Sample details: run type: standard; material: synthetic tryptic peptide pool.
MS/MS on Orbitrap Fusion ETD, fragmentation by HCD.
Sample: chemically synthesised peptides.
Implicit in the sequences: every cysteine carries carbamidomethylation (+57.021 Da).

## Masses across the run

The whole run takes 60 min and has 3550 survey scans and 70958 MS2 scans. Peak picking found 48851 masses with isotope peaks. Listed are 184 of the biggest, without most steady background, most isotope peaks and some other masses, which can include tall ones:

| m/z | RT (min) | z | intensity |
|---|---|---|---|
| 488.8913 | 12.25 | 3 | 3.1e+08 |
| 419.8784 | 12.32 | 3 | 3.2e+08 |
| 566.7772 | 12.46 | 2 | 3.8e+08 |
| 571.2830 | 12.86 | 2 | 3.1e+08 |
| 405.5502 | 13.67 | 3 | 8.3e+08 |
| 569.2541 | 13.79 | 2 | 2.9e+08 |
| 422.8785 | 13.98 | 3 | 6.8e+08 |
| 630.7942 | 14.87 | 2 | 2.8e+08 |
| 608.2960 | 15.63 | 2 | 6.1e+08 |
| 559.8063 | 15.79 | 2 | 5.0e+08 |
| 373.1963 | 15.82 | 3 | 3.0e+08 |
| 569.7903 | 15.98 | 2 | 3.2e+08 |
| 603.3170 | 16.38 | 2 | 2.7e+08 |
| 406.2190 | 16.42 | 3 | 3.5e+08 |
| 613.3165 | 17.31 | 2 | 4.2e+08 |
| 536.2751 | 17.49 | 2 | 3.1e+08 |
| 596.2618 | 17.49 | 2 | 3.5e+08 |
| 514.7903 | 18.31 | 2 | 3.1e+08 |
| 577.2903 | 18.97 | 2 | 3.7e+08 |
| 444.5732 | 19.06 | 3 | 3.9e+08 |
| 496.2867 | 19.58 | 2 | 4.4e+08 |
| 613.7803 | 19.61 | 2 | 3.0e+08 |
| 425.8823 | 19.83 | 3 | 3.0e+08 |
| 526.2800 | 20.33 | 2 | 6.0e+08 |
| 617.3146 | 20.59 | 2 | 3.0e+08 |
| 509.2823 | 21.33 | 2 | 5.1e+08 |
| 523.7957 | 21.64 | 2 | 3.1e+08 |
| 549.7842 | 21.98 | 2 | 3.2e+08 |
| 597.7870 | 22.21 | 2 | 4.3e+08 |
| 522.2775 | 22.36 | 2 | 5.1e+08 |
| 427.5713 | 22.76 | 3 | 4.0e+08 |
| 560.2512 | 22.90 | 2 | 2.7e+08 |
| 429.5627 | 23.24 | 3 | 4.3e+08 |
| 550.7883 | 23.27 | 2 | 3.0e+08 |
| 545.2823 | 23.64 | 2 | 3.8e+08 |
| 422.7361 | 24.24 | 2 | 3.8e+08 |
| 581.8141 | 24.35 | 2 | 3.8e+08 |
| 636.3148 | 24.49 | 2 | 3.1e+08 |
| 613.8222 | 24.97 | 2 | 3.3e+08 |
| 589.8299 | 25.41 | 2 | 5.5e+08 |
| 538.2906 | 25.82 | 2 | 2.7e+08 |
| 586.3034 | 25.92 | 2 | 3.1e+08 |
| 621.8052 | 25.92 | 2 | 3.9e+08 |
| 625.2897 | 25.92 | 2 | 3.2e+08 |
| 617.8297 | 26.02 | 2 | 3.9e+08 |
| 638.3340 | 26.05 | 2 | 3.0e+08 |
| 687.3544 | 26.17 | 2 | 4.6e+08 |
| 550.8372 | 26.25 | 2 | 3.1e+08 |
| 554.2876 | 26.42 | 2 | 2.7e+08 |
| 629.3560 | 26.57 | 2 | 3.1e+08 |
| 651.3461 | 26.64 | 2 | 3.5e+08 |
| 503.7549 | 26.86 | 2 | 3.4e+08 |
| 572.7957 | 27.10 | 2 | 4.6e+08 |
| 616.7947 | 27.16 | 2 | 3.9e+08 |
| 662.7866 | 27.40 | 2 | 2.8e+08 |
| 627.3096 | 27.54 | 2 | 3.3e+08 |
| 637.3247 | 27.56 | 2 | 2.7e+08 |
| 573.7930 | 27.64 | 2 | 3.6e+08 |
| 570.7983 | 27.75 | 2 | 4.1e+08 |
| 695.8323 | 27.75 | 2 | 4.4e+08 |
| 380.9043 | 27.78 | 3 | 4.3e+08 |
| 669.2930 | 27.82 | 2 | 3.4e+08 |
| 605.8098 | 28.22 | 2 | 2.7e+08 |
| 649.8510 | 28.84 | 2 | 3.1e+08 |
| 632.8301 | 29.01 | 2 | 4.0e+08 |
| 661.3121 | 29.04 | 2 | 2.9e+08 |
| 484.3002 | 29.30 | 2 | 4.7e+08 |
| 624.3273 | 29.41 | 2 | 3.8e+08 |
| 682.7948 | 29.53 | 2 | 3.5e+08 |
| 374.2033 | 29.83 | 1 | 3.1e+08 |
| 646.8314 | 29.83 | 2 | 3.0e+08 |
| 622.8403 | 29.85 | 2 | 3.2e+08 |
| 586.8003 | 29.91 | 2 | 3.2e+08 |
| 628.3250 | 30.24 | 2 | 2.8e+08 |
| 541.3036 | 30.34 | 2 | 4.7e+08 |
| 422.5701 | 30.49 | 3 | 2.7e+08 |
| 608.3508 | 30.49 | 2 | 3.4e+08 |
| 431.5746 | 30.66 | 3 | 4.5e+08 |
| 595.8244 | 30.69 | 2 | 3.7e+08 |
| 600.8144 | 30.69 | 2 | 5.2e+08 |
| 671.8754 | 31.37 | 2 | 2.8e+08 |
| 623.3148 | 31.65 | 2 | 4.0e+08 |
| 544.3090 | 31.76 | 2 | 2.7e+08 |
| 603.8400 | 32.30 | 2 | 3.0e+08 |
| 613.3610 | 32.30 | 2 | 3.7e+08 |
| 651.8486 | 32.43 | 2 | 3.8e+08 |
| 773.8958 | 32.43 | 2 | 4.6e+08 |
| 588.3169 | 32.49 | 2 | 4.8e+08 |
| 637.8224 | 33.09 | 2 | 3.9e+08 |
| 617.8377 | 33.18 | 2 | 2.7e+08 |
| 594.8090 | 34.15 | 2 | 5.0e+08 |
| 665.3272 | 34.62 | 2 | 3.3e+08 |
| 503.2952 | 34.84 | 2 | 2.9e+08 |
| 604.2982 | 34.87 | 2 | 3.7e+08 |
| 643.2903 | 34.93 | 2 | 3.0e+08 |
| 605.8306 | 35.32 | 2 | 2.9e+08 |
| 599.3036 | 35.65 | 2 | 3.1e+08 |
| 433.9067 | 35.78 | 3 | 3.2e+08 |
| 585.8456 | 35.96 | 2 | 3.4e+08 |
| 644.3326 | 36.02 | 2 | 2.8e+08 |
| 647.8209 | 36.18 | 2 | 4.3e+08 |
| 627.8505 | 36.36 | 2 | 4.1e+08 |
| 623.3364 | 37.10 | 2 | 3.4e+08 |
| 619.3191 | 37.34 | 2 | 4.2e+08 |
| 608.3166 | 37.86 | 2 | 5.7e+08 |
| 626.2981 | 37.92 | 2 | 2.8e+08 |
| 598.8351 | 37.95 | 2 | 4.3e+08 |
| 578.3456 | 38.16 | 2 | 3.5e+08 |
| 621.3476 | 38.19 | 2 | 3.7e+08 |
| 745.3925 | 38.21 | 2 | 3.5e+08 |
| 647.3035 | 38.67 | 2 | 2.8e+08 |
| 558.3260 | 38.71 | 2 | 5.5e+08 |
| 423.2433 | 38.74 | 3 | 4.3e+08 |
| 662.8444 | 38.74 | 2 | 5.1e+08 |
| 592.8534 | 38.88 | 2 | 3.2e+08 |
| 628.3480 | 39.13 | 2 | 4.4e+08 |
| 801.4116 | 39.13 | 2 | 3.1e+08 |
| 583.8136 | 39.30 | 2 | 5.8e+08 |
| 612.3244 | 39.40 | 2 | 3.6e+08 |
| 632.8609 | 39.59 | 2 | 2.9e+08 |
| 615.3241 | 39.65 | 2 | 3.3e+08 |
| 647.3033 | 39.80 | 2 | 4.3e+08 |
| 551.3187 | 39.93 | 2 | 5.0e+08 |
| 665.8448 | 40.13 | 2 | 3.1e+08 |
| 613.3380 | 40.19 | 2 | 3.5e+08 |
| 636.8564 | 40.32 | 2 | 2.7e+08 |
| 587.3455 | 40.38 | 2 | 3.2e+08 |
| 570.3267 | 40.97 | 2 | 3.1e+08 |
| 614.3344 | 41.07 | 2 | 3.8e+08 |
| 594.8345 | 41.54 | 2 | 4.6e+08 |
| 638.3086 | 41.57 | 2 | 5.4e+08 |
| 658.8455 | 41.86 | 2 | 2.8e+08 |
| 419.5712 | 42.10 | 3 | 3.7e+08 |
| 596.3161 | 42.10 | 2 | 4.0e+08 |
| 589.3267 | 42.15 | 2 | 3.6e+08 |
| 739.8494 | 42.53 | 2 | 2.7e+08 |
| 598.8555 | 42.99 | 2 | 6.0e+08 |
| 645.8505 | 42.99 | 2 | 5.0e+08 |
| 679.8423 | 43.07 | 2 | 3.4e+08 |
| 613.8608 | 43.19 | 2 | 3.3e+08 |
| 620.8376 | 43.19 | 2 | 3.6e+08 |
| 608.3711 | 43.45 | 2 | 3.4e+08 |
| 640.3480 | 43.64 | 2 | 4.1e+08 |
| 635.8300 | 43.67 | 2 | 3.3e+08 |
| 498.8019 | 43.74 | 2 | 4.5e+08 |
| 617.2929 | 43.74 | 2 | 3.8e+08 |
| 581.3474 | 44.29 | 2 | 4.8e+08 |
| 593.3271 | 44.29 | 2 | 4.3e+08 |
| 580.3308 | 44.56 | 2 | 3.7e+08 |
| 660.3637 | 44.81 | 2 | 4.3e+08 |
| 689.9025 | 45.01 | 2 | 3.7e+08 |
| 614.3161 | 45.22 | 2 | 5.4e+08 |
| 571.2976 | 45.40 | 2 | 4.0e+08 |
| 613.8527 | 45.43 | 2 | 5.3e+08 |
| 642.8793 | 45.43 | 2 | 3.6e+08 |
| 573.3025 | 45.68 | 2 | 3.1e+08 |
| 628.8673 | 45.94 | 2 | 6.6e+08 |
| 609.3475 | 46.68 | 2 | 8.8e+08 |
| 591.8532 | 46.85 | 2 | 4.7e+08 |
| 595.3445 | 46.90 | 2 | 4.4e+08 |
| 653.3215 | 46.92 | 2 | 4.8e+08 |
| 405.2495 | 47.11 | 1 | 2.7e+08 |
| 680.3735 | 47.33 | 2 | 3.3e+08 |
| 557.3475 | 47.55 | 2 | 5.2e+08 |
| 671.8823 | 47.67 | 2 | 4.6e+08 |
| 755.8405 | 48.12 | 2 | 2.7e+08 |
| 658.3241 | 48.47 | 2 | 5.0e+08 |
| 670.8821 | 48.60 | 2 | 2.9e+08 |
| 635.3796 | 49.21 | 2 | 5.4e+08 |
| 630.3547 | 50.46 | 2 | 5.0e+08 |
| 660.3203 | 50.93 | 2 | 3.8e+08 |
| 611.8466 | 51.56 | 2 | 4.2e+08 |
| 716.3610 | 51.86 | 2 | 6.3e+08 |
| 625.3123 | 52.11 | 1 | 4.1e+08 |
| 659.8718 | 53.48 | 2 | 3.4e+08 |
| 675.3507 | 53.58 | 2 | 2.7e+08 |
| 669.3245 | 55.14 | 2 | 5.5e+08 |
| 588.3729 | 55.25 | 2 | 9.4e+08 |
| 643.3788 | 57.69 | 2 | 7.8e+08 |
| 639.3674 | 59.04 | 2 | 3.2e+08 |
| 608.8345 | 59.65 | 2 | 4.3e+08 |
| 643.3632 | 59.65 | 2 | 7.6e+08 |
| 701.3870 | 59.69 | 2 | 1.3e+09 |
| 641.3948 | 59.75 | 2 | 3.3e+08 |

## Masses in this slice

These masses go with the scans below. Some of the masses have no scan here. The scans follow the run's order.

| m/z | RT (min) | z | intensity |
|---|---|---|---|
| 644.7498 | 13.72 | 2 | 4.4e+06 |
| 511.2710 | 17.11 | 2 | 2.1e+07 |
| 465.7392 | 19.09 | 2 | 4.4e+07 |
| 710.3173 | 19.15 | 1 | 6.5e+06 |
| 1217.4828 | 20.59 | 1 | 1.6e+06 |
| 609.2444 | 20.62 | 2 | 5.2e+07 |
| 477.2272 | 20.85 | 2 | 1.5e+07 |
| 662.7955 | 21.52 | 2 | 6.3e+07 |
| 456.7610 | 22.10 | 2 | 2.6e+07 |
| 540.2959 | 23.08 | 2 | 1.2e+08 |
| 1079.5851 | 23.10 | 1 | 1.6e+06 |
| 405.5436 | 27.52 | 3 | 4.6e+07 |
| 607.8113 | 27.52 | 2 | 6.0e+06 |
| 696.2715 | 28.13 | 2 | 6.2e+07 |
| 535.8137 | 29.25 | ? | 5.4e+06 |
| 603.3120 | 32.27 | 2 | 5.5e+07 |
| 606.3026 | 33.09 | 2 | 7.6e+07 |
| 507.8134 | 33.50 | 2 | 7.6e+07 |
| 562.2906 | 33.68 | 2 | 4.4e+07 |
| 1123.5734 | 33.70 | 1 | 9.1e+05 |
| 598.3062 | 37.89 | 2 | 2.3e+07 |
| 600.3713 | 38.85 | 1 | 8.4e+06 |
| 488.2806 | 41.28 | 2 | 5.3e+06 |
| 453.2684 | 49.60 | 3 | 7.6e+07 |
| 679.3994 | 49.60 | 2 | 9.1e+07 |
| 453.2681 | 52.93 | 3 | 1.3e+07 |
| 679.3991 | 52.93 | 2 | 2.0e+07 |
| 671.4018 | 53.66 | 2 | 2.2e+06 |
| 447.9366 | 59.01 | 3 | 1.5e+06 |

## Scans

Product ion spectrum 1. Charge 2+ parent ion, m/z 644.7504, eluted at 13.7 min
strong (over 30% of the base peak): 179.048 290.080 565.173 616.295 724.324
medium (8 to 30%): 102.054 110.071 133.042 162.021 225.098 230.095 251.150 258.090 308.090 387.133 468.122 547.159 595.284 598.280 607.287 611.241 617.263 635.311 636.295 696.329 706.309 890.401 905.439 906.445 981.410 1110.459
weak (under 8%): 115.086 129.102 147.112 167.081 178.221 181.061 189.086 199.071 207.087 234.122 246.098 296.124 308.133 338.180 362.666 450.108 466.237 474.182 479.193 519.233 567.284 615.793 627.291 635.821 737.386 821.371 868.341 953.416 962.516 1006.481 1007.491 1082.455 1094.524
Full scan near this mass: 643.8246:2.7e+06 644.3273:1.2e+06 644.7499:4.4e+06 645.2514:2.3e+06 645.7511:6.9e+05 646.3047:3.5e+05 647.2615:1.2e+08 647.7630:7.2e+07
Labelled peaks: 724.324 (b6) | 565.173 (y4) | 179.048 (y1) | 290.080 (y2-18) | 387.133 (int EPC) | 258.090 (int PC) | 595.284 (b5) | 1110.459 (b9) | 251.150 (b2) | 981.410 (b8) | 110.071 (H immonium) | 308.090 (y2) | 225.098 (int HS) | 706.309 (b6-18) | 133.042 (C(cam) immonium) | 468.122 (y3) | 696.329 (a6) | 547.159 (y4-18) | 230.095 (int PC-28) | 102.054 (E immonium) | 474.182 (int SQEE) | 450.108 (y3-18) | 338.180 (b3) | 1082.455 (a9) | 207.087 (int HS-18) | 466.237 (b4) | 821.371 (b7) | 953.416 (a8) | 567.284 (a5) | 362.666 (b6(2+))
Call: IHSQEEPCEC
Estimated confidence: confident
Not ruled out: none

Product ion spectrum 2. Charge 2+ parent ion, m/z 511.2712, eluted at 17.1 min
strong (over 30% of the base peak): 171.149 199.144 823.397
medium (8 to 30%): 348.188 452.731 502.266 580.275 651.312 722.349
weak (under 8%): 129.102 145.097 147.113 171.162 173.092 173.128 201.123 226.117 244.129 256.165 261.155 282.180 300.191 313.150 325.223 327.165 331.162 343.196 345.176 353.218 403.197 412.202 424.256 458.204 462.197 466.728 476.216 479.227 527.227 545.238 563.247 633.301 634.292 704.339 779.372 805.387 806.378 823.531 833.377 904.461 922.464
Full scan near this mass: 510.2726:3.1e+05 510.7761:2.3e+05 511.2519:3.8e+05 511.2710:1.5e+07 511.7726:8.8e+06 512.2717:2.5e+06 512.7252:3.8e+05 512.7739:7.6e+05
Labelled peaks: 823.397 (y8) | 171.149 (a2) | 199.144 (b2) | 651.312 (y6) | 722.349 (y7) | 580.275 (y5) | 502.266 (p-18(2+)) | 348.188 (y3) | 452.731 (y9-18(2+)) | 479.227 (y4) | 922.464 (y9) | 173.092 (int TA) | 805.387 (y8-18) | 145.097 (int TA-28) | 300.191 (b3) | 129.102 (y1-18) | 261.155 (y2) | 244.129 (y2-17) | 353.218 (b4-18) | 282.180 (b3-18) | 403.197 (y8-18(2+)) | 806.378 (y8-18 iso1) | 201.123 (int VT) | 633.301 (y6-18) | 412.202 (y8(2+)) | 343.196 (int VTAA) | 345.176 (int TAAT) | 147.113 (y1) | 904.461 (y9-18) | 563.247 (y5-17) | 173.128 (int VT-28) | 331.162 (y3-17) | 462.197 (y4-17) | 704.339 (y7-18) | 424.256 (b5-18)
Call: VVTAATMSNK
Estimated confidence: confident
Not ruled out: none

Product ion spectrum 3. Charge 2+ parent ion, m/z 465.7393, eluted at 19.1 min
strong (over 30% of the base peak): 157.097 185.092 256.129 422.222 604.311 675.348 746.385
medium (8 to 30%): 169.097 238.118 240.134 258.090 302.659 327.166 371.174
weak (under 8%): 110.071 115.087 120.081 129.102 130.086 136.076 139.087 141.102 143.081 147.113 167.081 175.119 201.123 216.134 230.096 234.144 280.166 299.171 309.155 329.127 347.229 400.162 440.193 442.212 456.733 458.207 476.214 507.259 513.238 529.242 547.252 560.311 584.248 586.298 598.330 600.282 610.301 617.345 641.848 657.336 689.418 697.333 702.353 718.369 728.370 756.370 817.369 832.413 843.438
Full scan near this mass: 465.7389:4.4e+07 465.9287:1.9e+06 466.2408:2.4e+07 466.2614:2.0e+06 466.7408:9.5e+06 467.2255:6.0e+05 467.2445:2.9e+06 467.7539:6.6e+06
Labelled peaks: 604.311 (y5) | 422.222 (y8(2+)) | 746.385 (y7) | 675.348 (y6) | 157.097 (a2) | 256.129 (b3) | 185.092 (b2) | 327.166 (b4) | 238.118 (b3-18) | 169.097 (int PA) | 302.659 (y5(2+)) | 240.134 (int PAA) | 371.174 (int PCL) | 258.090 (int PC) | 347.229 (y3) | 141.102 (int PA-28) | 507.259 (y4) | 234.144 (y2) | 129.102 (y1-18) | 299.171 (a4) | 458.207 (int PCLS) | 843.438 (y8) | 147.113 (y1) | 586.298 (y5-18) | 309.155 (b4-18) | 657.336 (y6-18) | 442.212 (int APCL) | 456.733 (p-18(2+)) | 115.087 (int AA-28) | 329.127 (int APC) | 130.086 (y1-17) | 143.081 (int AA) | 167.081 (b2-18) | 610.301 (int PAAPCL) | 216.134 (y2-18) | 728.370 (y7-18) | 230.096 (int PC-28) | 201.123 (int LS) | 697.333 (b7) | 400.162 (int AAPC) | 584.248 (b6)
Call: SPAAPCLSK
Estimated confidence: confident
Not ruled out: none

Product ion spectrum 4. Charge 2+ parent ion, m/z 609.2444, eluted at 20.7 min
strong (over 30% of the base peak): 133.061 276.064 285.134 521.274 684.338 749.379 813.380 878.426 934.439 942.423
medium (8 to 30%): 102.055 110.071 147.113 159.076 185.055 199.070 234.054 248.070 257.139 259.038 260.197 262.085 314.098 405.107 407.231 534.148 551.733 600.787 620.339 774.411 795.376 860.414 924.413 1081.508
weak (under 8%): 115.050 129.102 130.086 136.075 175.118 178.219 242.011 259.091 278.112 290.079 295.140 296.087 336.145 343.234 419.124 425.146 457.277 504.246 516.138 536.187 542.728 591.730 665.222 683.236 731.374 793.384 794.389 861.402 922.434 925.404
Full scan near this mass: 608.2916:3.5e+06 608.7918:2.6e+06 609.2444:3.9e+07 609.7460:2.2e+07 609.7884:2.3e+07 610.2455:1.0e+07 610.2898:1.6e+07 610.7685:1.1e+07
Labelled peaks: 942.423 (y7) | 276.064 (b2) | 813.380 (y6) | 684.338 (y5) | 878.426 (y7-64) | 521.274 (y4) | 749.379 (y6-64) | 248.070 (a2) | 405.107 (b3) | 924.413 (y7-18) | 620.339 (y5-64) | 147.113 (y1) | 407.231 (y3) | 795.376 (y6-18) | 260.197 (y2) | 551.733 (y8(2+)) | 102.055 (E immonium) | 262.085 (int NM[Oxidation]) | 534.148 (b4) | 925.404 (y7-17) | 457.277 (y4-64) | 130.086 (y1-17) | 259.091 (int EE) | 425.146 (int YNM[Oxidation]) | 419.124 (int CEE) | 290.079 (int CE) | 542.728 (y8-18(2+)) | 129.102 (y1-18) | 516.138 (b4-18) | 136.075 (Y immonium) | 278.112 (int YN) | 504.246 (y4-17) | 343.234 (y3-64)
Call: DCEEYNM[Oxidation]IK
Estimated confidence: confident
Not ruled out: none

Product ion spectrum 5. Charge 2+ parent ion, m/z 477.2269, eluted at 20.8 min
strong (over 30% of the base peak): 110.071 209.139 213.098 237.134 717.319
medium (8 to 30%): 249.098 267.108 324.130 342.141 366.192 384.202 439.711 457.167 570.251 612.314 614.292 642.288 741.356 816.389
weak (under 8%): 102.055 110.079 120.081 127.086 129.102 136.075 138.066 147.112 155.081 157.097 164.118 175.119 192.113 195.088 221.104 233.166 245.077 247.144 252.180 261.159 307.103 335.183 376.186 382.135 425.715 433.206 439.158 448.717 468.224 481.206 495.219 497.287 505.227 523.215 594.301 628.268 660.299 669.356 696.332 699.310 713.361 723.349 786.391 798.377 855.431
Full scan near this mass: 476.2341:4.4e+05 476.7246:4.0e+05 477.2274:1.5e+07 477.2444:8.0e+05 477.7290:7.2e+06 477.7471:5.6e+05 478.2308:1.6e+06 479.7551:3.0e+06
Labelled peaks: 110.071 (H immonium) | 209.139 (a2) | 237.134 (b2) | 717.319 (y6) | 213.098 (y2) | 741.356 (b6) | 816.389 (y7) | 342.141 (y3) | 457.167 (y4) | 612.314 (b5) | 324.130 (y3-18) | 366.192 (b3-18) | 267.108 (int EH) | 570.251 (y5) | 439.711 (b7(2+)) | 384.202 (b3) | 249.098 (int EH-18) | 713.361 (a6) | 468.224 (p-18(2+)) | 120.081 (F immonium) | 382.135 (int DEH) | 699.310 (y6-18) | 497.287 (b4) | 376.186 (int FID) | 195.088 (y2-18) | 594.301 (b5-18) | 247.144 (int VF) | 505.227 (int FIDE) | 798.377 (y7-18) | 233.166 (int FI-28) | 102.055 (E immonium) | 723.349 (b6-18) | 495.219 (int IDEH) | 439.158 (y4-18) | 261.159 (int FI) | 245.077 (int DE)
Call: HVFIDEHG
Estimated confidence: confident
Not ruled out: none

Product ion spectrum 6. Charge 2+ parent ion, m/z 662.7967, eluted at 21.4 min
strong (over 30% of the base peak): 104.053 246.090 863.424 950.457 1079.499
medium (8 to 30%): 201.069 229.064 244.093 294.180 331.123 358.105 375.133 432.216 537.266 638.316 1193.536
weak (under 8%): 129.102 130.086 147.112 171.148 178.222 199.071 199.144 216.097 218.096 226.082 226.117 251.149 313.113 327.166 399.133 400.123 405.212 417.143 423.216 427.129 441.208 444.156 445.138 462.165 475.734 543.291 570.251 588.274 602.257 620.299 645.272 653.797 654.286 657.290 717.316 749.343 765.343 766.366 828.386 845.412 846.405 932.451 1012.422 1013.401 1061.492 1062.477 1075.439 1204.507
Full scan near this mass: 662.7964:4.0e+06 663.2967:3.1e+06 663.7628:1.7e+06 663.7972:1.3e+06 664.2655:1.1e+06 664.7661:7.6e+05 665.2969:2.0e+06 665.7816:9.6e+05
Labelled peaks: 863.424 (y7) | 950.457 (y8) | 246.090 (b2) | 1079.499 (y9) | 104.053 (M immonium) | 375.133 (b3) | 432.216 (y7(2+)) | 638.316 (y5) | 244.093 (int NE) | 229.064 (b2-17) | 1193.536 (y10) | 294.180 (y2) | 537.266 (y4) | 331.123 (int NES) | 358.105 (b3-17) | 1061.492 (y9-18) | 570.251 (int PQTNE) | 147.112 (y1) | 445.138 (b4-17) | 766.366 (y6) | 462.165 (b4) | 129.102 (y1-18) | 226.117 (int PQ) | 654.286 (p-17(2+)) | 846.405 (y7-17) | 313.113 (int NES-18) | 226.082 (int NE-18) | 845.412 (y7-18) | 216.097 (int TN) | 932.451 (y8-18) | 327.166 (int PQT) | 405.212 (y3-18) | 717.316 (int PQTNEF) | 1062.477 (y9-17) | 441.208 (int PQTN) | 749.343 (y6-17) | 620.299 (y5-18) | 444.156 (b4-18) | 218.096 (a2) | 130.086 (y1-17) | 1013.401 (b9-18) | 475.734 (y8(2+)) | 588.274 (y10-18(2+))
Call: MNESPQTNEFK
Estimated confidence: confident
Not ruled out: none

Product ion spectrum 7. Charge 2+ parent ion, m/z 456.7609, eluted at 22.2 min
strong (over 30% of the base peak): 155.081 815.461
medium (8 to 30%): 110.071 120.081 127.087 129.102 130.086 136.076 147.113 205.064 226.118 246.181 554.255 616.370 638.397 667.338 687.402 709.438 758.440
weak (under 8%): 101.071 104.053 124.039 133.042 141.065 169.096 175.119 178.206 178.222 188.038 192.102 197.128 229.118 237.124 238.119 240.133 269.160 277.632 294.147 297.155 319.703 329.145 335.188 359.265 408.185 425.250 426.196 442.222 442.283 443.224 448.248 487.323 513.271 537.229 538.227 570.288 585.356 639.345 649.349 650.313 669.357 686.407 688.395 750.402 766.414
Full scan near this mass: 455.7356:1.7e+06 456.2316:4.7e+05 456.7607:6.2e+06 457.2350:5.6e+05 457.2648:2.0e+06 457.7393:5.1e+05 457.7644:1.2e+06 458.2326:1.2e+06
Labelled peaks: 815.461 (y8) | 155.081 (b2) | 758.440 (y7) | 147.113 (y1) | 129.102 (y1-18) | 687.402 (y6) | 667.338 (b7) | 554.255 (b6) | 226.118 (b3) | 130.086 (y1-17) | 246.181 (y2) | 127.087 (a2) | 616.370 (y5) | 426.196 (b5) | 297.155 (b4) | 487.323 (y4) | 639.345 (a7) | 329.145 (int AEQ) | 359.265 (y3) | 442.222 (int AEQL) | 688.395 (y6 iso1) | 537.229 (b6-17) | 448.248 (p-17(2+)) | 101.071 (Q immonium) | 269.160 (a4) | 650.313 (b7-17) | 766.414 (b8) | 408.185 (b5-18)
Call: PGAAEQLVK
Estimated confidence: confident
Not ruled out: none

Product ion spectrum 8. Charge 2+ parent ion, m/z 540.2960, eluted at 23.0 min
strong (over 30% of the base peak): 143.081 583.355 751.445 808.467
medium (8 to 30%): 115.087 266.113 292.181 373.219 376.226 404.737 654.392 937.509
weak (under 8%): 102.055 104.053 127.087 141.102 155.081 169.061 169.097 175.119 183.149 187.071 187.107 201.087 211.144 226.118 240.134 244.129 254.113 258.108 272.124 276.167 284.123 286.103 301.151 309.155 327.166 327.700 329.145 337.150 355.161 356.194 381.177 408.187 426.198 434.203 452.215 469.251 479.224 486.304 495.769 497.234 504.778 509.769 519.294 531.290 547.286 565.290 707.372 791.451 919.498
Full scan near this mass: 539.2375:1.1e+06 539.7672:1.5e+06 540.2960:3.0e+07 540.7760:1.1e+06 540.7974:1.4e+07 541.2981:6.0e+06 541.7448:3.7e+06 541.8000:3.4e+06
Labelled peaks: 583.355 (y5) | 751.445 (y7) | 808.467 (y8) | 143.081 (b2) | 373.219 (y3) | 292.181 (y5(2+)) | 376.226 (y7(2+)) | 115.087 (a2) | 937.509 (y9) | 266.113 (int EGP-18) | 654.392 (y6) | 404.737 (y8(2+)) | 226.118 (int GPA) | 272.124 (b3) | 329.145 (b4) | 169.097 (int PA) | 102.055 (E immonium) | 187.071 (int EG) | 155.081 (int GP) | 258.108 (int AEG) | 497.234 (b6) | 919.498 (y9-18) | 486.304 (y4) | 408.187 (b5-18) | 531.290 (p-18(2+)) | 355.161 (int AEGP) | 284.123 (int EGP) | 201.087 (int AE) | 141.102 (int PA-28) | 426.198 (b5) | 175.119 (y1) | 356.194 (y3-17) | 127.087 (int GP-28) | 479.224 (b6-18) | 211.144 (int PL) | 707.372 (b8) | 254.113 (b3-18) | 504.778 (y10(2+)) | 183.149 (int PL-28) | 327.700 (y6(2+)) | 244.129 (a3) | 276.167 (y2) | 495.769 (y10-18(2+)) | 301.151 (a4) | 169.061 (int EG-18)
Call: AAEGPAPLPTR
Estimated confidence: confident
Not ruled out: none

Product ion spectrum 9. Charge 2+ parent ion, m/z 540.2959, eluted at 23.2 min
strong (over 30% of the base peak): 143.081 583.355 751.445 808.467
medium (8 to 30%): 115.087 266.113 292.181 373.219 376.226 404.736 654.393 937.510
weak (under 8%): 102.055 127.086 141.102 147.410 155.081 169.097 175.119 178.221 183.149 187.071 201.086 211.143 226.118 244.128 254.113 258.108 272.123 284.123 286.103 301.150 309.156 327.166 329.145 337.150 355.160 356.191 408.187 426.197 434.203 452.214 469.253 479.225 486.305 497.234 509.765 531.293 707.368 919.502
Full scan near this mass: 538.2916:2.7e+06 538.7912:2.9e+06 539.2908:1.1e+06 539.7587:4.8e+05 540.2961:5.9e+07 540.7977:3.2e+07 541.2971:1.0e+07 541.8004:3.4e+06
Same precursor as scan 8 and at about the same time. Recurring here: scan 8's y5, y5(2+), y6, y7, y7(2+), y8, y8(2+) and y9.
Labelled peaks: 583.355 (y5) | 808.467 (y8) | 751.445 (y7) | 143.081 (b2) | 373.219 (y3) | 376.226 (y7(2+)) | 292.181 (y5(2+)) | 115.087 (a2) | 937.510 (y9) | 266.113 (int EGP-18) | 654.393 (y6) | 404.736 (y8(2+)) | 226.118 (int GPA) | 169.097 (int PA) | 272.123 (b3) | 329.145 (b4) | 102.055 (E immonium) | 155.081 (int GP) | 497.234 (b6) | 187.071 (int EG) | 258.108 (int AEG) | 919.502 (y9-18) | 486.305 (y4) | 355.160 (int AEGP) | 408.187 (b5-18) | 531.293 (p-18(2+)) | 141.102 (int PA-28) | 469.253 (y9(2+)) | 201.086 (int AE) | 284.123 (int EGP) | 175.119 (y1) | 479.225 (b6-18) | 127.086 (int GP-28) | 426.197 (b5) | 707.368 (b8) | 211.143 (int PL) | 183.149 (int PL-28) | 356.191 (y3-17) | 254.113 (b3-18) | 244.128 (a3) | 301.150 (a4)
Call: AAEGPAPLPTR
Estimated confidence: confident
Not ruled out: none

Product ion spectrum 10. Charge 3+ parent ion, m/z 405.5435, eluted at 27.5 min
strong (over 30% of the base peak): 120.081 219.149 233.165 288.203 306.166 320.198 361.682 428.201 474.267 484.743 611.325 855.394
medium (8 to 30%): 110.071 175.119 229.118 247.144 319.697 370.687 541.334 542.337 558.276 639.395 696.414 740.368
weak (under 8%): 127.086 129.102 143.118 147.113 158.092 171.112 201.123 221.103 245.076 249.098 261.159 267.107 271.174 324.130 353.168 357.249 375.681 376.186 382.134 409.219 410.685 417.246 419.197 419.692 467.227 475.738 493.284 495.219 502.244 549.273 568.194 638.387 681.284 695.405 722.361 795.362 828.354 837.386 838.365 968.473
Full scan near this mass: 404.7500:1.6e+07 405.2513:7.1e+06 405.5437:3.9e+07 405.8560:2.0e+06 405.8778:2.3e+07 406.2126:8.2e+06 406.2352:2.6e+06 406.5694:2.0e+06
Labelled peaks: 120.081 (F immonium) | 855.394 (y7) | 474.267 (y4) | 428.201 (y7(2+)) | 484.743 (y8(2+)) | 219.149 (a2) | 233.165 (int FI-28) | 306.166 (y5(2+)) | 611.325 (y5) | 288.203 (y2) | 361.682 (y6-18(2+)) | 740.368 (y6) | 558.276 (y9(2+)) | 370.687 (y6(2+)) | 110.071 (H immonium) | 175.119 (y1) | 229.118 (int ID) | 247.144 (b2) | 722.361 (y6-18) | 249.098 (int EH-18) | 376.186 (int FID) | 267.107 (int EH) | 261.159 (int FI) | 475.738 (y8-18(2+)) | 201.123 (int ID-28) | 382.134 (int DEH) | 419.197 (y7-18(2+)) | 968.473 (y8) | 549.273 (y9-18(2+)) | 838.365 (y7-17) | 417.246 (y3) | 245.076 (int DE) | 324.130 (int EHG) | 271.174 (y2-17) | 495.219 (int IDEH) | 158.092 (y1-17) | 419.692 (y7-17(2+)) | 837.386 (y7-18)
Call: VFIDEHGEIR
Estimated confidence: confident
Not ruled out: none

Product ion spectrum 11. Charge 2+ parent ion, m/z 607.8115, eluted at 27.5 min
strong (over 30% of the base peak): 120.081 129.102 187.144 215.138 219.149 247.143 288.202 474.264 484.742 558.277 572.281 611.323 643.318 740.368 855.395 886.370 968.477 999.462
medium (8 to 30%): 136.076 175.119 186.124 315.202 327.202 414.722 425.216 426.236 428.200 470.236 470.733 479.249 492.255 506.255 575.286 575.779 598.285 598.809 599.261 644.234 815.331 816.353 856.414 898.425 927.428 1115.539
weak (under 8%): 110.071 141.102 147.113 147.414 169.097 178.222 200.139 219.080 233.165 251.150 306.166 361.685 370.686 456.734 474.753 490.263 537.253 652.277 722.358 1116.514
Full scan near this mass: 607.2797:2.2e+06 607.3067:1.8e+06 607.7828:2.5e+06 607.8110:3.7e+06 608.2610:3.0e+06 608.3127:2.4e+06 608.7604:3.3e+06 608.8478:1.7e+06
Same neutral mass as scan 10, in a different charge state and at about the same time. The peaks in common include scan 10's y5(2+), y6, y6(2+), y7, y7(2+), y8, y8(2+) and y9(2+).
Labelled peaks: 968.477 (y8) | 855.395 (y7) | 219.149 (a2) | 247.143 (b2) | 484.742 (y8(2+)) | 558.277 (y9(2+)) | 474.264 (y4) | 740.368 (y6) | 120.081 (F immonium) | 611.323 (y5) | 288.202 (y2) | 428.200 (y7(2+)) | 175.119 (y1) | 598.809 (p-18(2+)) | 1115.539 (y9) | 927.428 (b8) | 306.166 (y5(2+)) | 370.686 (y6(2+)) | 110.071 (H immonium) | 722.358 (y6-18) | 361.685 (y6-18(2+))
Call: VFIDEHGEIR
Estimated confidence: confident
Not ruled out: none

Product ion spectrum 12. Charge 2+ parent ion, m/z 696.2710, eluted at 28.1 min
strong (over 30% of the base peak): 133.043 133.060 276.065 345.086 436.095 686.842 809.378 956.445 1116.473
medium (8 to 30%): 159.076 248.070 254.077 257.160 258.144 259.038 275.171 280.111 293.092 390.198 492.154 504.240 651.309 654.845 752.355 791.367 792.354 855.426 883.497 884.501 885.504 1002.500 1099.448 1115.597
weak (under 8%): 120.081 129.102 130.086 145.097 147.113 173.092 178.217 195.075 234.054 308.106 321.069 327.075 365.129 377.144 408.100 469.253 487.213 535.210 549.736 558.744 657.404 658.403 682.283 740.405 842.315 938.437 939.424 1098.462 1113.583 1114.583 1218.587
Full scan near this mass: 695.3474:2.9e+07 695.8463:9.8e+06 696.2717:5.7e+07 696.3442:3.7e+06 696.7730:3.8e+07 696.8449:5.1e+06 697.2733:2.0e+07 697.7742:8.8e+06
Labelled peaks: 809.378 (y7) | 956.445 (y8) | 276.065 (b2) | 1116.473 (y9) | 436.095 (b3) | 133.043 (C(cam) immonium) | 651.309 (y5) | 504.240 (y4) | 752.355 (y6) | 275.171 (y2) | 280.111 (int CF-28) | 258.144 (y2-17) | 248.070 (a2) | 390.198 (y3) | 791.367 (y7-18) | 1099.448 (y9-17) | 792.354 (y7-17) | 159.076 (int GT) | 257.160 (y2-18) | 938.437 (y8-18) | 147.113 (y1) | 308.106 (int CF) | 120.081 (F immonium) | 939.424 (y8-17) | 487.213 (y4-17) | 1098.462 (y9-18) | 365.129 (int CFG) | 549.736 (y9-18(2+)) | 558.744 (y9(2+)) | 129.102 (y1-18) | 408.100 (a3) | 130.086 (y1-17) | 321.069 (int CC)
Call: DCCFGTFNDQK
Estimated confidence: confident
Not ruled out: none
Likely co-fragmented peptide: QM[Oxidation]TEPELQQLR (2+, m/z 694.85): 377.144 (b3) | 657.404 (y5) | 883.497 (y7) | 1113.583 (y9)

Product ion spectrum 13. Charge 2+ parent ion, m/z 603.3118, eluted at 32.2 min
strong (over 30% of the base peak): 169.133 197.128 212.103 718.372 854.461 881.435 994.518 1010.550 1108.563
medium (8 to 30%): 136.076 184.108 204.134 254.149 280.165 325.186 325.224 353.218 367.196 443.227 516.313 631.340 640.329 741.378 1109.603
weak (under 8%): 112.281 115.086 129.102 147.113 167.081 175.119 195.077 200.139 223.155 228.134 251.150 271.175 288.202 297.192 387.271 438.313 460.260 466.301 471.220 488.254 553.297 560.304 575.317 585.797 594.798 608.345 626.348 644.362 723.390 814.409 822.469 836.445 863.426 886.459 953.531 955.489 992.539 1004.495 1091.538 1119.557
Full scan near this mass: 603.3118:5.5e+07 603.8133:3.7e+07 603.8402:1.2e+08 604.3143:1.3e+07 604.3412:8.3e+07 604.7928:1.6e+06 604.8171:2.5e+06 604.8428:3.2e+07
Labelled peaks: 212.103 (b2) | 881.435 (y7) | 718.372 (y6) | 994.518 (y8) | 1108.563 (y9) | 325.186 (b3) | 516.313 (y4) | 631.340 (y5) | 184.108 (a2) | 136.076 (Y immonium) | 175.119 (y1) | 200.139 (int NI-28) | 594.798 (p-17(2+)) | 460.260 (a4) | 387.271 (y3) | 297.192 (a3) | 1091.538 (y9-17) | 488.254 (b4) | 288.202 (y2) | 228.134 (int NI) | 863.426 (y7-18) | 195.077 (b2-17) | 271.175 (y2-17) | 471.220 (b4-17)
Call: PNIYSDEVLR
Estimated confidence: confident
Not ruled out: none

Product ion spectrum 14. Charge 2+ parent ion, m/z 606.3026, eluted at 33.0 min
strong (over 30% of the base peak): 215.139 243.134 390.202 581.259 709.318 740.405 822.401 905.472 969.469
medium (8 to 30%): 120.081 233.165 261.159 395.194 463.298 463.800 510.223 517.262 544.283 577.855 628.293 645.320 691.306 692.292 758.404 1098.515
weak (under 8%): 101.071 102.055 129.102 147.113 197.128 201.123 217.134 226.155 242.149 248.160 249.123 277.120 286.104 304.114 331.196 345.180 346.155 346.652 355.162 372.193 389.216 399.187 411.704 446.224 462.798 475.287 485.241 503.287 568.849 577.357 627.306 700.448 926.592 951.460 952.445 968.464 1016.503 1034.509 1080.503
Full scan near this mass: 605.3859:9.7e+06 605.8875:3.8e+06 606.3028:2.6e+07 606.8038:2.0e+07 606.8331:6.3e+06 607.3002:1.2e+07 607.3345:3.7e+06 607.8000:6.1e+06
Labelled peaks: 243.134 (b2) | 969.469 (y8) | 215.139 (a2) | 709.318 (y6) | 581.259 (y5) | 822.401 (y7) | 390.202 (b3) | 905.472 (y8-64) | 692.292 (y6-17) | 233.165 (int FL-28) | 120.081 (F immonium) | 1098.515 (y9) | 510.223 (y4) | 758.404 (y7-64) | 645.320 (y6-64) | 517.262 (y5-64) | 395.194 (y3) | 261.159 (int FL) | 691.306 (y6-18) | 1034.509 (y9-64) | 446.224 (y4-64) | 389.216 (int FLQ) | 129.102 (y1-18) | 277.120 (int EF) | 242.149 (int LQ) | 147.113 (y1) | 346.155 (y6-18(2+)) | 248.160 (y2) | 355.162 (y6(2+)) | 249.123 (int EF-28) | 503.287 (b4) | 331.196 (y3-64) | 411.704 (y7(2+)) | 1080.503 (y9-18) | 485.241 (y8(2+)) | 372.193 (b3-18) | 475.287 (a4) | 952.445 (y8-17) | 951.460 (y8-18) | 101.071 (Q immonium) | 102.055 (E immonium) | 346.652 (y6-17(2+))
Call: IEFLQADM[Oxidation]TK
Estimated confidence: confident
Not ruled out: none

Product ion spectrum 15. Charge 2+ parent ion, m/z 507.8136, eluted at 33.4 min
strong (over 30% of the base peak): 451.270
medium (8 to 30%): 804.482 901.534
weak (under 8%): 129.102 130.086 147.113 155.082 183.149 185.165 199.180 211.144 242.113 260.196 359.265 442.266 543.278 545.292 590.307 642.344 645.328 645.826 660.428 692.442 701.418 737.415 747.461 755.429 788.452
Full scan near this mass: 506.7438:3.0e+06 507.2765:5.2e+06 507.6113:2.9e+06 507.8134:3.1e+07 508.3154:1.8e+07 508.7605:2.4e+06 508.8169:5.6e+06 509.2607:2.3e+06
Labelled peaks: 451.270 (y9(2+)) | 804.482 (y8) | 901.534 (y9) | 442.266 (y9-18(2+)) | 183.149 (a2) | 747.461 (y7) | 147.113 (y1) | 260.196 (y2) | 211.144 (b2) | 755.429 (b8) | 129.102 (y1-18) | 660.428 (y6) | 155.082 (int PG) | 543.278 (b6) | 130.086 (y1-17) | 359.265 (y3) | 737.415 (b8-18) | 242.113 (int PGS)
Call: LPGSSTLVLK
Estimated confidence: confident
Not ruled out: none

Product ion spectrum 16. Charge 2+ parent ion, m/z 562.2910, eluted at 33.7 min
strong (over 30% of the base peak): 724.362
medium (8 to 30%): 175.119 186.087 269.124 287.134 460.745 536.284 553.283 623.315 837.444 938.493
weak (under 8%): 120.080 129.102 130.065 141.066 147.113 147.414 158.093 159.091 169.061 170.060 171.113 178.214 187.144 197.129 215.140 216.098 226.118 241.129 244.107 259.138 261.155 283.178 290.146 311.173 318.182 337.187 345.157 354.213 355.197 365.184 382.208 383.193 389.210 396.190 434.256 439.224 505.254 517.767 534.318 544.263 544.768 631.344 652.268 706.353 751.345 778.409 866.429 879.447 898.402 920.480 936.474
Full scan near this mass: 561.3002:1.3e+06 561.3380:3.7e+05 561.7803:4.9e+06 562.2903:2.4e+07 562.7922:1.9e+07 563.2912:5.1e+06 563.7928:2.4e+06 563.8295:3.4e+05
Labelled peaks: 724.362 (y6) | 938.493 (y8) | 837.444 (y7) | 287.134 (b3) | 460.745 (y8-18(2+)) | 623.315 (y5) | 186.087 (b2) | 269.124 (b3-18) | 553.283 (p-18(2+)) | 536.284 (y4) | 175.119 (y1) | 517.767 (y9-18(2+)) | 187.144 (int TI-28) | 382.208 (b4-18) | 169.061 (b2-17) | 389.210 (y3) | 120.080 (F immonium) | 290.146 (y2) | 215.140 (int TI) | 920.480 (y8-18) | 197.129 (int TI-18) | 216.098 (int NT) | 706.353 (y6-18) | 158.093 (a2) | 259.138 (a3) | 383.193 (b4-17)
Call: ANTITSFVDR
Estimated confidence: confident
Not ruled out: none

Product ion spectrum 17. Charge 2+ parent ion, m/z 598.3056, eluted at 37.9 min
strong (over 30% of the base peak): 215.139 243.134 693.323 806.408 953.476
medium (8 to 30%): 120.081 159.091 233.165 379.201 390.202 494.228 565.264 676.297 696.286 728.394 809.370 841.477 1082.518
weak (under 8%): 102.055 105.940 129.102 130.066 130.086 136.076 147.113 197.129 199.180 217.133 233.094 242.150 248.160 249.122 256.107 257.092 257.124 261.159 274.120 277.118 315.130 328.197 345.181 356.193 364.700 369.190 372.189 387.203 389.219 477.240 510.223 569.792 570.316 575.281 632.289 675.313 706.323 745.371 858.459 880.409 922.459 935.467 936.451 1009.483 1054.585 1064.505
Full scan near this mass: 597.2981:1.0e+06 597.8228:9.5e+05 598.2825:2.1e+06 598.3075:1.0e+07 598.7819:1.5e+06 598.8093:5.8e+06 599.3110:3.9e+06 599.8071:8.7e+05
Against scan 14, this peptide measures about 15.99 Da lighter. The peaks in common include that scan's b2, b3, y1 and y2. Moved by the same mass: scan 14's y3 to 379.201, y4 to 494.228, y5 to 565.264, y6 to 693.323, y7 to 806.408.
Labelled peaks: 953.476 (y8) | 243.134 (b2) | 215.139 (a2) | 693.323 (y6) | 806.408 (y7) | 565.264 (y5) | 1082.518 (y9) | 390.202 (b3) | 676.297 (y6-17) | 233.165 (int FL-28) | 120.081 (F immonium) | 494.228 (y4) | 379.201 (y3) | 675.313 (y6-18) | 147.113 (y1) | 261.159 (int FL) | 248.160 (y2) | 389.219 (int FLQ) | 129.102 (y1-18) | 1064.505 (y9-18) | 315.130 (int QAD) | 242.150 (int LQ) | 936.451 (y8-17) | 277.118 (int EF) | 935.467 (y8-18) | 130.086 (y1-17) | 372.189 (b3-18) | 102.055 (E immonium) | 249.122 (int EF-28) | 477.240 (y8(2+)) | 233.094 (int MT)
Call: IEFLQADMTK
Estimated confidence: confident
Not ruled out: none

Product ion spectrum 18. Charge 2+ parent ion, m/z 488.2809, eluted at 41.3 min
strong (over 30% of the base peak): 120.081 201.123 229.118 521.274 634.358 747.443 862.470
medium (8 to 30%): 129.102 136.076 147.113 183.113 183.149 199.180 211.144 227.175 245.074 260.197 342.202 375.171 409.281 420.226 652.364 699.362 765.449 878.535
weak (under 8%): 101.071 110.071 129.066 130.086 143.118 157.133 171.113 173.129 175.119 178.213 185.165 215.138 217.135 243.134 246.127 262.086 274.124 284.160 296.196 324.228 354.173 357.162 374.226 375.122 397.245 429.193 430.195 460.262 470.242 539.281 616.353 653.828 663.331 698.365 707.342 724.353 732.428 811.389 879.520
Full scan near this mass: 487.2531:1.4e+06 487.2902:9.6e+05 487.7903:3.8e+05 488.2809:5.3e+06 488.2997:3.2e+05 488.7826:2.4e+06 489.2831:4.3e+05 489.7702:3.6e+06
Labelled peaks: 521.274 (y4) | 747.443 (y6) | 862.470 (y7) | 634.358 (y5) | 229.118 (b2) | 201.123 (a2) | 342.202 (b3) | 199.180 (int LI-28) | 420.226 (y3) | 147.113 (y1) | 260.197 (y2) | 129.102 (y1-18) | 375.171 (int ITC) | 227.175 (int LI) | 262.086 (int TC) | 215.138 (int IT) | 130.086 (y1-17) | 374.226 (y6(2+)) | 357.162 (int ITC-18) | 616.353 (y5-18) | 246.127 (int CL-28) | 274.124 (int CL)
Call: LDLITCLK
Estimated confidence: confident
Not ruled out: none

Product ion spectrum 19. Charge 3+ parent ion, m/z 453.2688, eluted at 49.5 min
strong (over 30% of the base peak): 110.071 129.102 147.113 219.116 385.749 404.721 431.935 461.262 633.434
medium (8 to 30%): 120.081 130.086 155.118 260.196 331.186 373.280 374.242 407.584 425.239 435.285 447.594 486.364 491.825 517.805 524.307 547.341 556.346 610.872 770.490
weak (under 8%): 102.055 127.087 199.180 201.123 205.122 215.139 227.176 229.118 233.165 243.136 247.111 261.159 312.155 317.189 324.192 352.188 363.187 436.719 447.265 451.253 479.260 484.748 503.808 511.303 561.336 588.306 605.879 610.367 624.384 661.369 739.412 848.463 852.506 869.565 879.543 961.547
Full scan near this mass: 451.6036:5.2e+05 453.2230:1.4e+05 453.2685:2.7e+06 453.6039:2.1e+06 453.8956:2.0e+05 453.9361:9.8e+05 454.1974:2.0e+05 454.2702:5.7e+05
Labelled peaks: 431.935 (p-64(3+)) | 147.113 (y1) | 633.434 (y5) | 385.749 (y6(2+)) | 129.102 (y1-18) | 219.116 (a2) | 110.071 (H immonium) | 130.086 (y1-17) | 547.341 (y9-18(2+)) | 770.490 (y6) | 120.081 (F immonium) | 524.307 (b5-64) | 260.196 (y2) | 556.346 (y9(2+)) | 486.364 (y4) | 435.285 (y7(2+)) | 373.280 (y3) | 491.825 (y8(2+)) | 425.239 (b4-64) | 447.594 (p-17(3+)) | 374.242 (int FLL) | 605.879 (y10(2+)) | 869.565 (y7) | 215.139 (int EL-28) | 261.159 (int FL) | 511.303 (int HFLL) | 588.306 (b5) | 447.265 (p-18(3+)) | 661.369 (b6-64) | 247.111 (b2) | 479.260 (int ELVH) | 102.055 (E immonium) | 243.136 (int EL) | 233.165 (int FL-28) | 363.187 (b6(2+)) | 227.176 (int LL) | 199.180 (int LL-28) | 436.719 (b7(2+)) | 312.155 (b3-64) | 229.118 (int VE) | 201.123 (int VE-28)
Call: M[Oxidation]VELVHFLLLK
Estimated confidence: confident
Not ruled out: none

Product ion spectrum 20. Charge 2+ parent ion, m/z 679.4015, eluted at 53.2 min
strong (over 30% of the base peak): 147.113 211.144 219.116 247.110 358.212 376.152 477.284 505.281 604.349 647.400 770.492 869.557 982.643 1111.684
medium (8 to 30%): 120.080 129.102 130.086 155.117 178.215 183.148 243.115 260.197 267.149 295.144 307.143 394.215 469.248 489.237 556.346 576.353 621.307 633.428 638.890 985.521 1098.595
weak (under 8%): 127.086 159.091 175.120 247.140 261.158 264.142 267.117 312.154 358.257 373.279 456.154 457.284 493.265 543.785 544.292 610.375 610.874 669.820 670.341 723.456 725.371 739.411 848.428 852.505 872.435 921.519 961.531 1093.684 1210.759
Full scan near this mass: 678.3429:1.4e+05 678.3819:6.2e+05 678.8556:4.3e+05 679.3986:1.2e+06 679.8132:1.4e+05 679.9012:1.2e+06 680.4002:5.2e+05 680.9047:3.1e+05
Same neutral mass as scan 19, in a different charge state, but 4 min later. Shared peaks include that scan's b2, y1, y2, y3, y5, y6, y7 and y9(2+).
Labelled peaks: 647.400 (p-64(2+)) | 219.116 (a2) | 1111.684 (y9) | 376.152 (b3) | 770.492 (y6) | 147.113 (y1) | 247.110 (b2) | 869.557 (y7) | 982.643 (y8) | 129.102 (y1-18) | 260.197 (y2) | 1098.595 (b9) | 985.521 (b8) | 633.428 (y5) | 489.237 (b4) | 120.080 (F immonium) | 130.086 (y1-17) | 556.346 (y9(2+)) | 1093.684 (y9-18) | 373.279 (y3) | 872.435 (b7) | 312.154 (b3-64) | 921.519 (b8-64) | 493.265 (b8(2+)) | 725.371 (b6) | 1210.759 (y10)
Call: M[Oxidation]VELVHFLLLK
Estimated confidence: confident
Not ruled out: none

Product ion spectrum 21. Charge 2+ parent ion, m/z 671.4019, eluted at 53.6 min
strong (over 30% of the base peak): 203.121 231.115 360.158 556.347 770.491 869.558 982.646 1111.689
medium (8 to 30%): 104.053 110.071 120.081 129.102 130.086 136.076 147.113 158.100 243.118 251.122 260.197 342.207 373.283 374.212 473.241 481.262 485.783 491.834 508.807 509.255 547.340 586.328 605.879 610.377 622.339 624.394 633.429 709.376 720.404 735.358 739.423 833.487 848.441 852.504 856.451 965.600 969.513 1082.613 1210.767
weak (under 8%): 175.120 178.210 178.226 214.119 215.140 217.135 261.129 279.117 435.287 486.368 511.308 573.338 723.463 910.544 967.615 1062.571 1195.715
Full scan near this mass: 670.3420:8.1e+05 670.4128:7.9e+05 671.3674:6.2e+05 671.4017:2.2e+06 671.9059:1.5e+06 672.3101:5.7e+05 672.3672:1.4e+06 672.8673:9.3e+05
Compared with scan 19, the neutral mass is about 16.00 Da lighter. Shared peaks include that scan's y4, y5, y6, y7, y7(2+), y8(2+), y9(2+) and y10(2+). Shifted by that mass: that scan's b2 to 231.115.
Labelled peaks: 203.121 (a2) | 1111.689 (y9) | 770.491 (y6) | 231.115 (b2) | 360.158 (b3) | 869.558 (y7) | 556.347 (y9(2+)) | 982.646 (y8) | 1082.613 (b9) | 633.429 (y5) | 605.879 (y10(2+)) | 147.113 (y1) | 547.340 (y9-18(2+)) | 473.241 (b4) | 969.513 (b8) | 129.102 (y1-18) | 260.197 (y2) | 104.053 (M immonium) | 965.600 (y8-17) | 856.451 (b7) | 110.071 (H immonium) | 342.207 (int VEL) | 130.086 (y1-17) | 491.834 (y8(2+)) | 1210.767 (y10) | 373.283 (y3) | 120.081 (F immonium) | 709.376 (b6) | 435.287 (y7(2+)) | 511.308 (int HFLL) | 1195.715 (b10) | 486.368 (y4)
Call: MVELVHFLLLK
Estimated confidence: confident
Not ruled out: none

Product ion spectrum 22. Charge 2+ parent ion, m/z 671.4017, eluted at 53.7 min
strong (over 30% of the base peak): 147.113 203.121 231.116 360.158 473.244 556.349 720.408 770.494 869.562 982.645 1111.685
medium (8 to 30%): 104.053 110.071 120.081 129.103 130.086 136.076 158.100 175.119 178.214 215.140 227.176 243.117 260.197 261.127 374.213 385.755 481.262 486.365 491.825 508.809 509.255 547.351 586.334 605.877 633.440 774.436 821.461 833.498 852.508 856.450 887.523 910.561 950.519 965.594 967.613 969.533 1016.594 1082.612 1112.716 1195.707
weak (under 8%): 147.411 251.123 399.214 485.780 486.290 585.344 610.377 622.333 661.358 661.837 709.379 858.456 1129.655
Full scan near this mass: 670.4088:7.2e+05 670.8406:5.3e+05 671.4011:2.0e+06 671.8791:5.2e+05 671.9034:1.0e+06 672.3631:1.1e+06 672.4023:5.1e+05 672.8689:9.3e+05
Same precursor as scan 21 and at about the same time. Recurring here: scan 21's y5, y6, y7, y8, y8(2+), y9, y9(2+) and y10(2+).
Labelled peaks: 203.121 (a2) | 1111.685 (y9) | 770.494 (y6) | 231.116 (b2) | 869.562 (y7) | 360.158 (b3) | 147.113 (y1) | 556.349 (y9(2+)) | 982.645 (y8) | 473.244 (b4) | 1082.612 (b9) | 605.877 (y10(2+)) | 547.351 (y9-18(2+)) | 969.533 (b8) | 129.103 (y1-18) | 260.197 (y2) | 633.440 (y5) | 104.053 (M immonium) | 110.071 (H immonium) | 491.825 (y8(2+)) | 856.450 (b7) | 486.365 (y4) | 1195.707 (b10) | 130.086 (y1-17) | 120.081 (F immonium) | 227.176 (int LL) | 385.755 (y6(2+)) | 709.379 (b6)
Call: MVELVHFLLLK
Estimated confidence: confident
Not ruled out: none
Likely co-fragmented peptide: VNLELLLTNADK (2+, m/z 671.88): 661.358 (y6) | 774.436 (y7) | 887.523 (y8) | 1129.655 (y10)

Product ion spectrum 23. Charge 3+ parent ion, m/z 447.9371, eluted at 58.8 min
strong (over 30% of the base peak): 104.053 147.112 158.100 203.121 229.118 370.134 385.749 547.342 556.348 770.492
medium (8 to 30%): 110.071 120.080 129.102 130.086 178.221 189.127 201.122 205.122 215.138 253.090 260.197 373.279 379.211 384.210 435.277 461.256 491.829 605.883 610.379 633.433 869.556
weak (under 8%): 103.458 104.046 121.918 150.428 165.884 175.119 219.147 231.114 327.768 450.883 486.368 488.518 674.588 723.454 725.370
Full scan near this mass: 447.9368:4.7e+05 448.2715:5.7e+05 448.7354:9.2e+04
Same neutral mass as scan 21, at another charge, but 5 min later. The peaks in common include that scan's y4, y5, y6, y7, y7(2+), y8(2+), y9(2+) and y10(2+).
Labelled peaks: 203.121 (a2) | 104.053 (M immonium) | 147.112 (y1) | 547.342 (y9-18(2+)) | 385.749 (y6(2+)) | 556.348 (y9(2+)) | 770.492 (y6) | 229.118 (int VE) | 120.080 (F immonium) | 633.433 (y5) | 110.071 (H immonium) | 130.086 (y1-17) | 129.102 (y1-18) | 373.279 (y3) | 869.556 (y7) | 491.829 (y8(2+)) | 260.197 (y2) | 605.883 (y10(2+)) | 201.122 (int VE-28) | 435.277 (y7(2+)) | 486.368 (y4) | 231.114 (b2)
Call: MVELVHFLLLK
Estimated confidence: confident
Not ruled out: none

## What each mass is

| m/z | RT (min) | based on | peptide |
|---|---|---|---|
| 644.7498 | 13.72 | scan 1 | IHSQEEPCEC |
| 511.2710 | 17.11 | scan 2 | VVTAATMSNK |
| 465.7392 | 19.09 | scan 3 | SPAAPCLSK |
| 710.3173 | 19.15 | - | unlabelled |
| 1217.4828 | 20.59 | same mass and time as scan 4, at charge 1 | DCEEYNM[Oxidation]IK |
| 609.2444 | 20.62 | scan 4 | DCEEYNM[Oxidation]IK |
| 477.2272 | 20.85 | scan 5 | HVFIDEHG |
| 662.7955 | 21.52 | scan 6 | MNESPQTNEFK |
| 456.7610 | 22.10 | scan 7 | PGAAEQLVK |
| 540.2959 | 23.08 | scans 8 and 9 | AAEGPAPLPTR |
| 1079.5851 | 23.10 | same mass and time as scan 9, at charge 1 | AAEGPAPLPTR |
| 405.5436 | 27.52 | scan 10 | VFIDEHGEIR |
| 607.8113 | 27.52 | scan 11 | VFIDEHGEIR |
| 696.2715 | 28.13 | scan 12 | DCCFGTFNDQK |
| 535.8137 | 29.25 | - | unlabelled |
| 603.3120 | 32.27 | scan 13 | PNIYSDEVLR |
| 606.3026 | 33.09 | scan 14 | IEFLQADM[Oxidation]TK |
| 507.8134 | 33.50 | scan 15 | LPGSSTLVLK |
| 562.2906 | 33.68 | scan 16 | ANTITSFVDR |
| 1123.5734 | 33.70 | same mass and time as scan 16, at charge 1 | ANTITSFVDR |
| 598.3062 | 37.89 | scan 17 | IEFLQADMTK |
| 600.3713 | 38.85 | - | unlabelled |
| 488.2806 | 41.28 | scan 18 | LDLITCLK |
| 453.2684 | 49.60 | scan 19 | M[Oxidation]VELVHFLLLK |
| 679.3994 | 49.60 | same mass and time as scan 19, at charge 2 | M[Oxidation]VELVHFLLLK |
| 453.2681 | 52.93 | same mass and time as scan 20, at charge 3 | M[Oxidation]VELVHFLLLK |
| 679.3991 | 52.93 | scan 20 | M[Oxidation]VELVHFLLLK |
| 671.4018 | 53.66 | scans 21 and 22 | MVELVHFLLLK |
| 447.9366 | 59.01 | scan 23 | MVELVHFLLLK |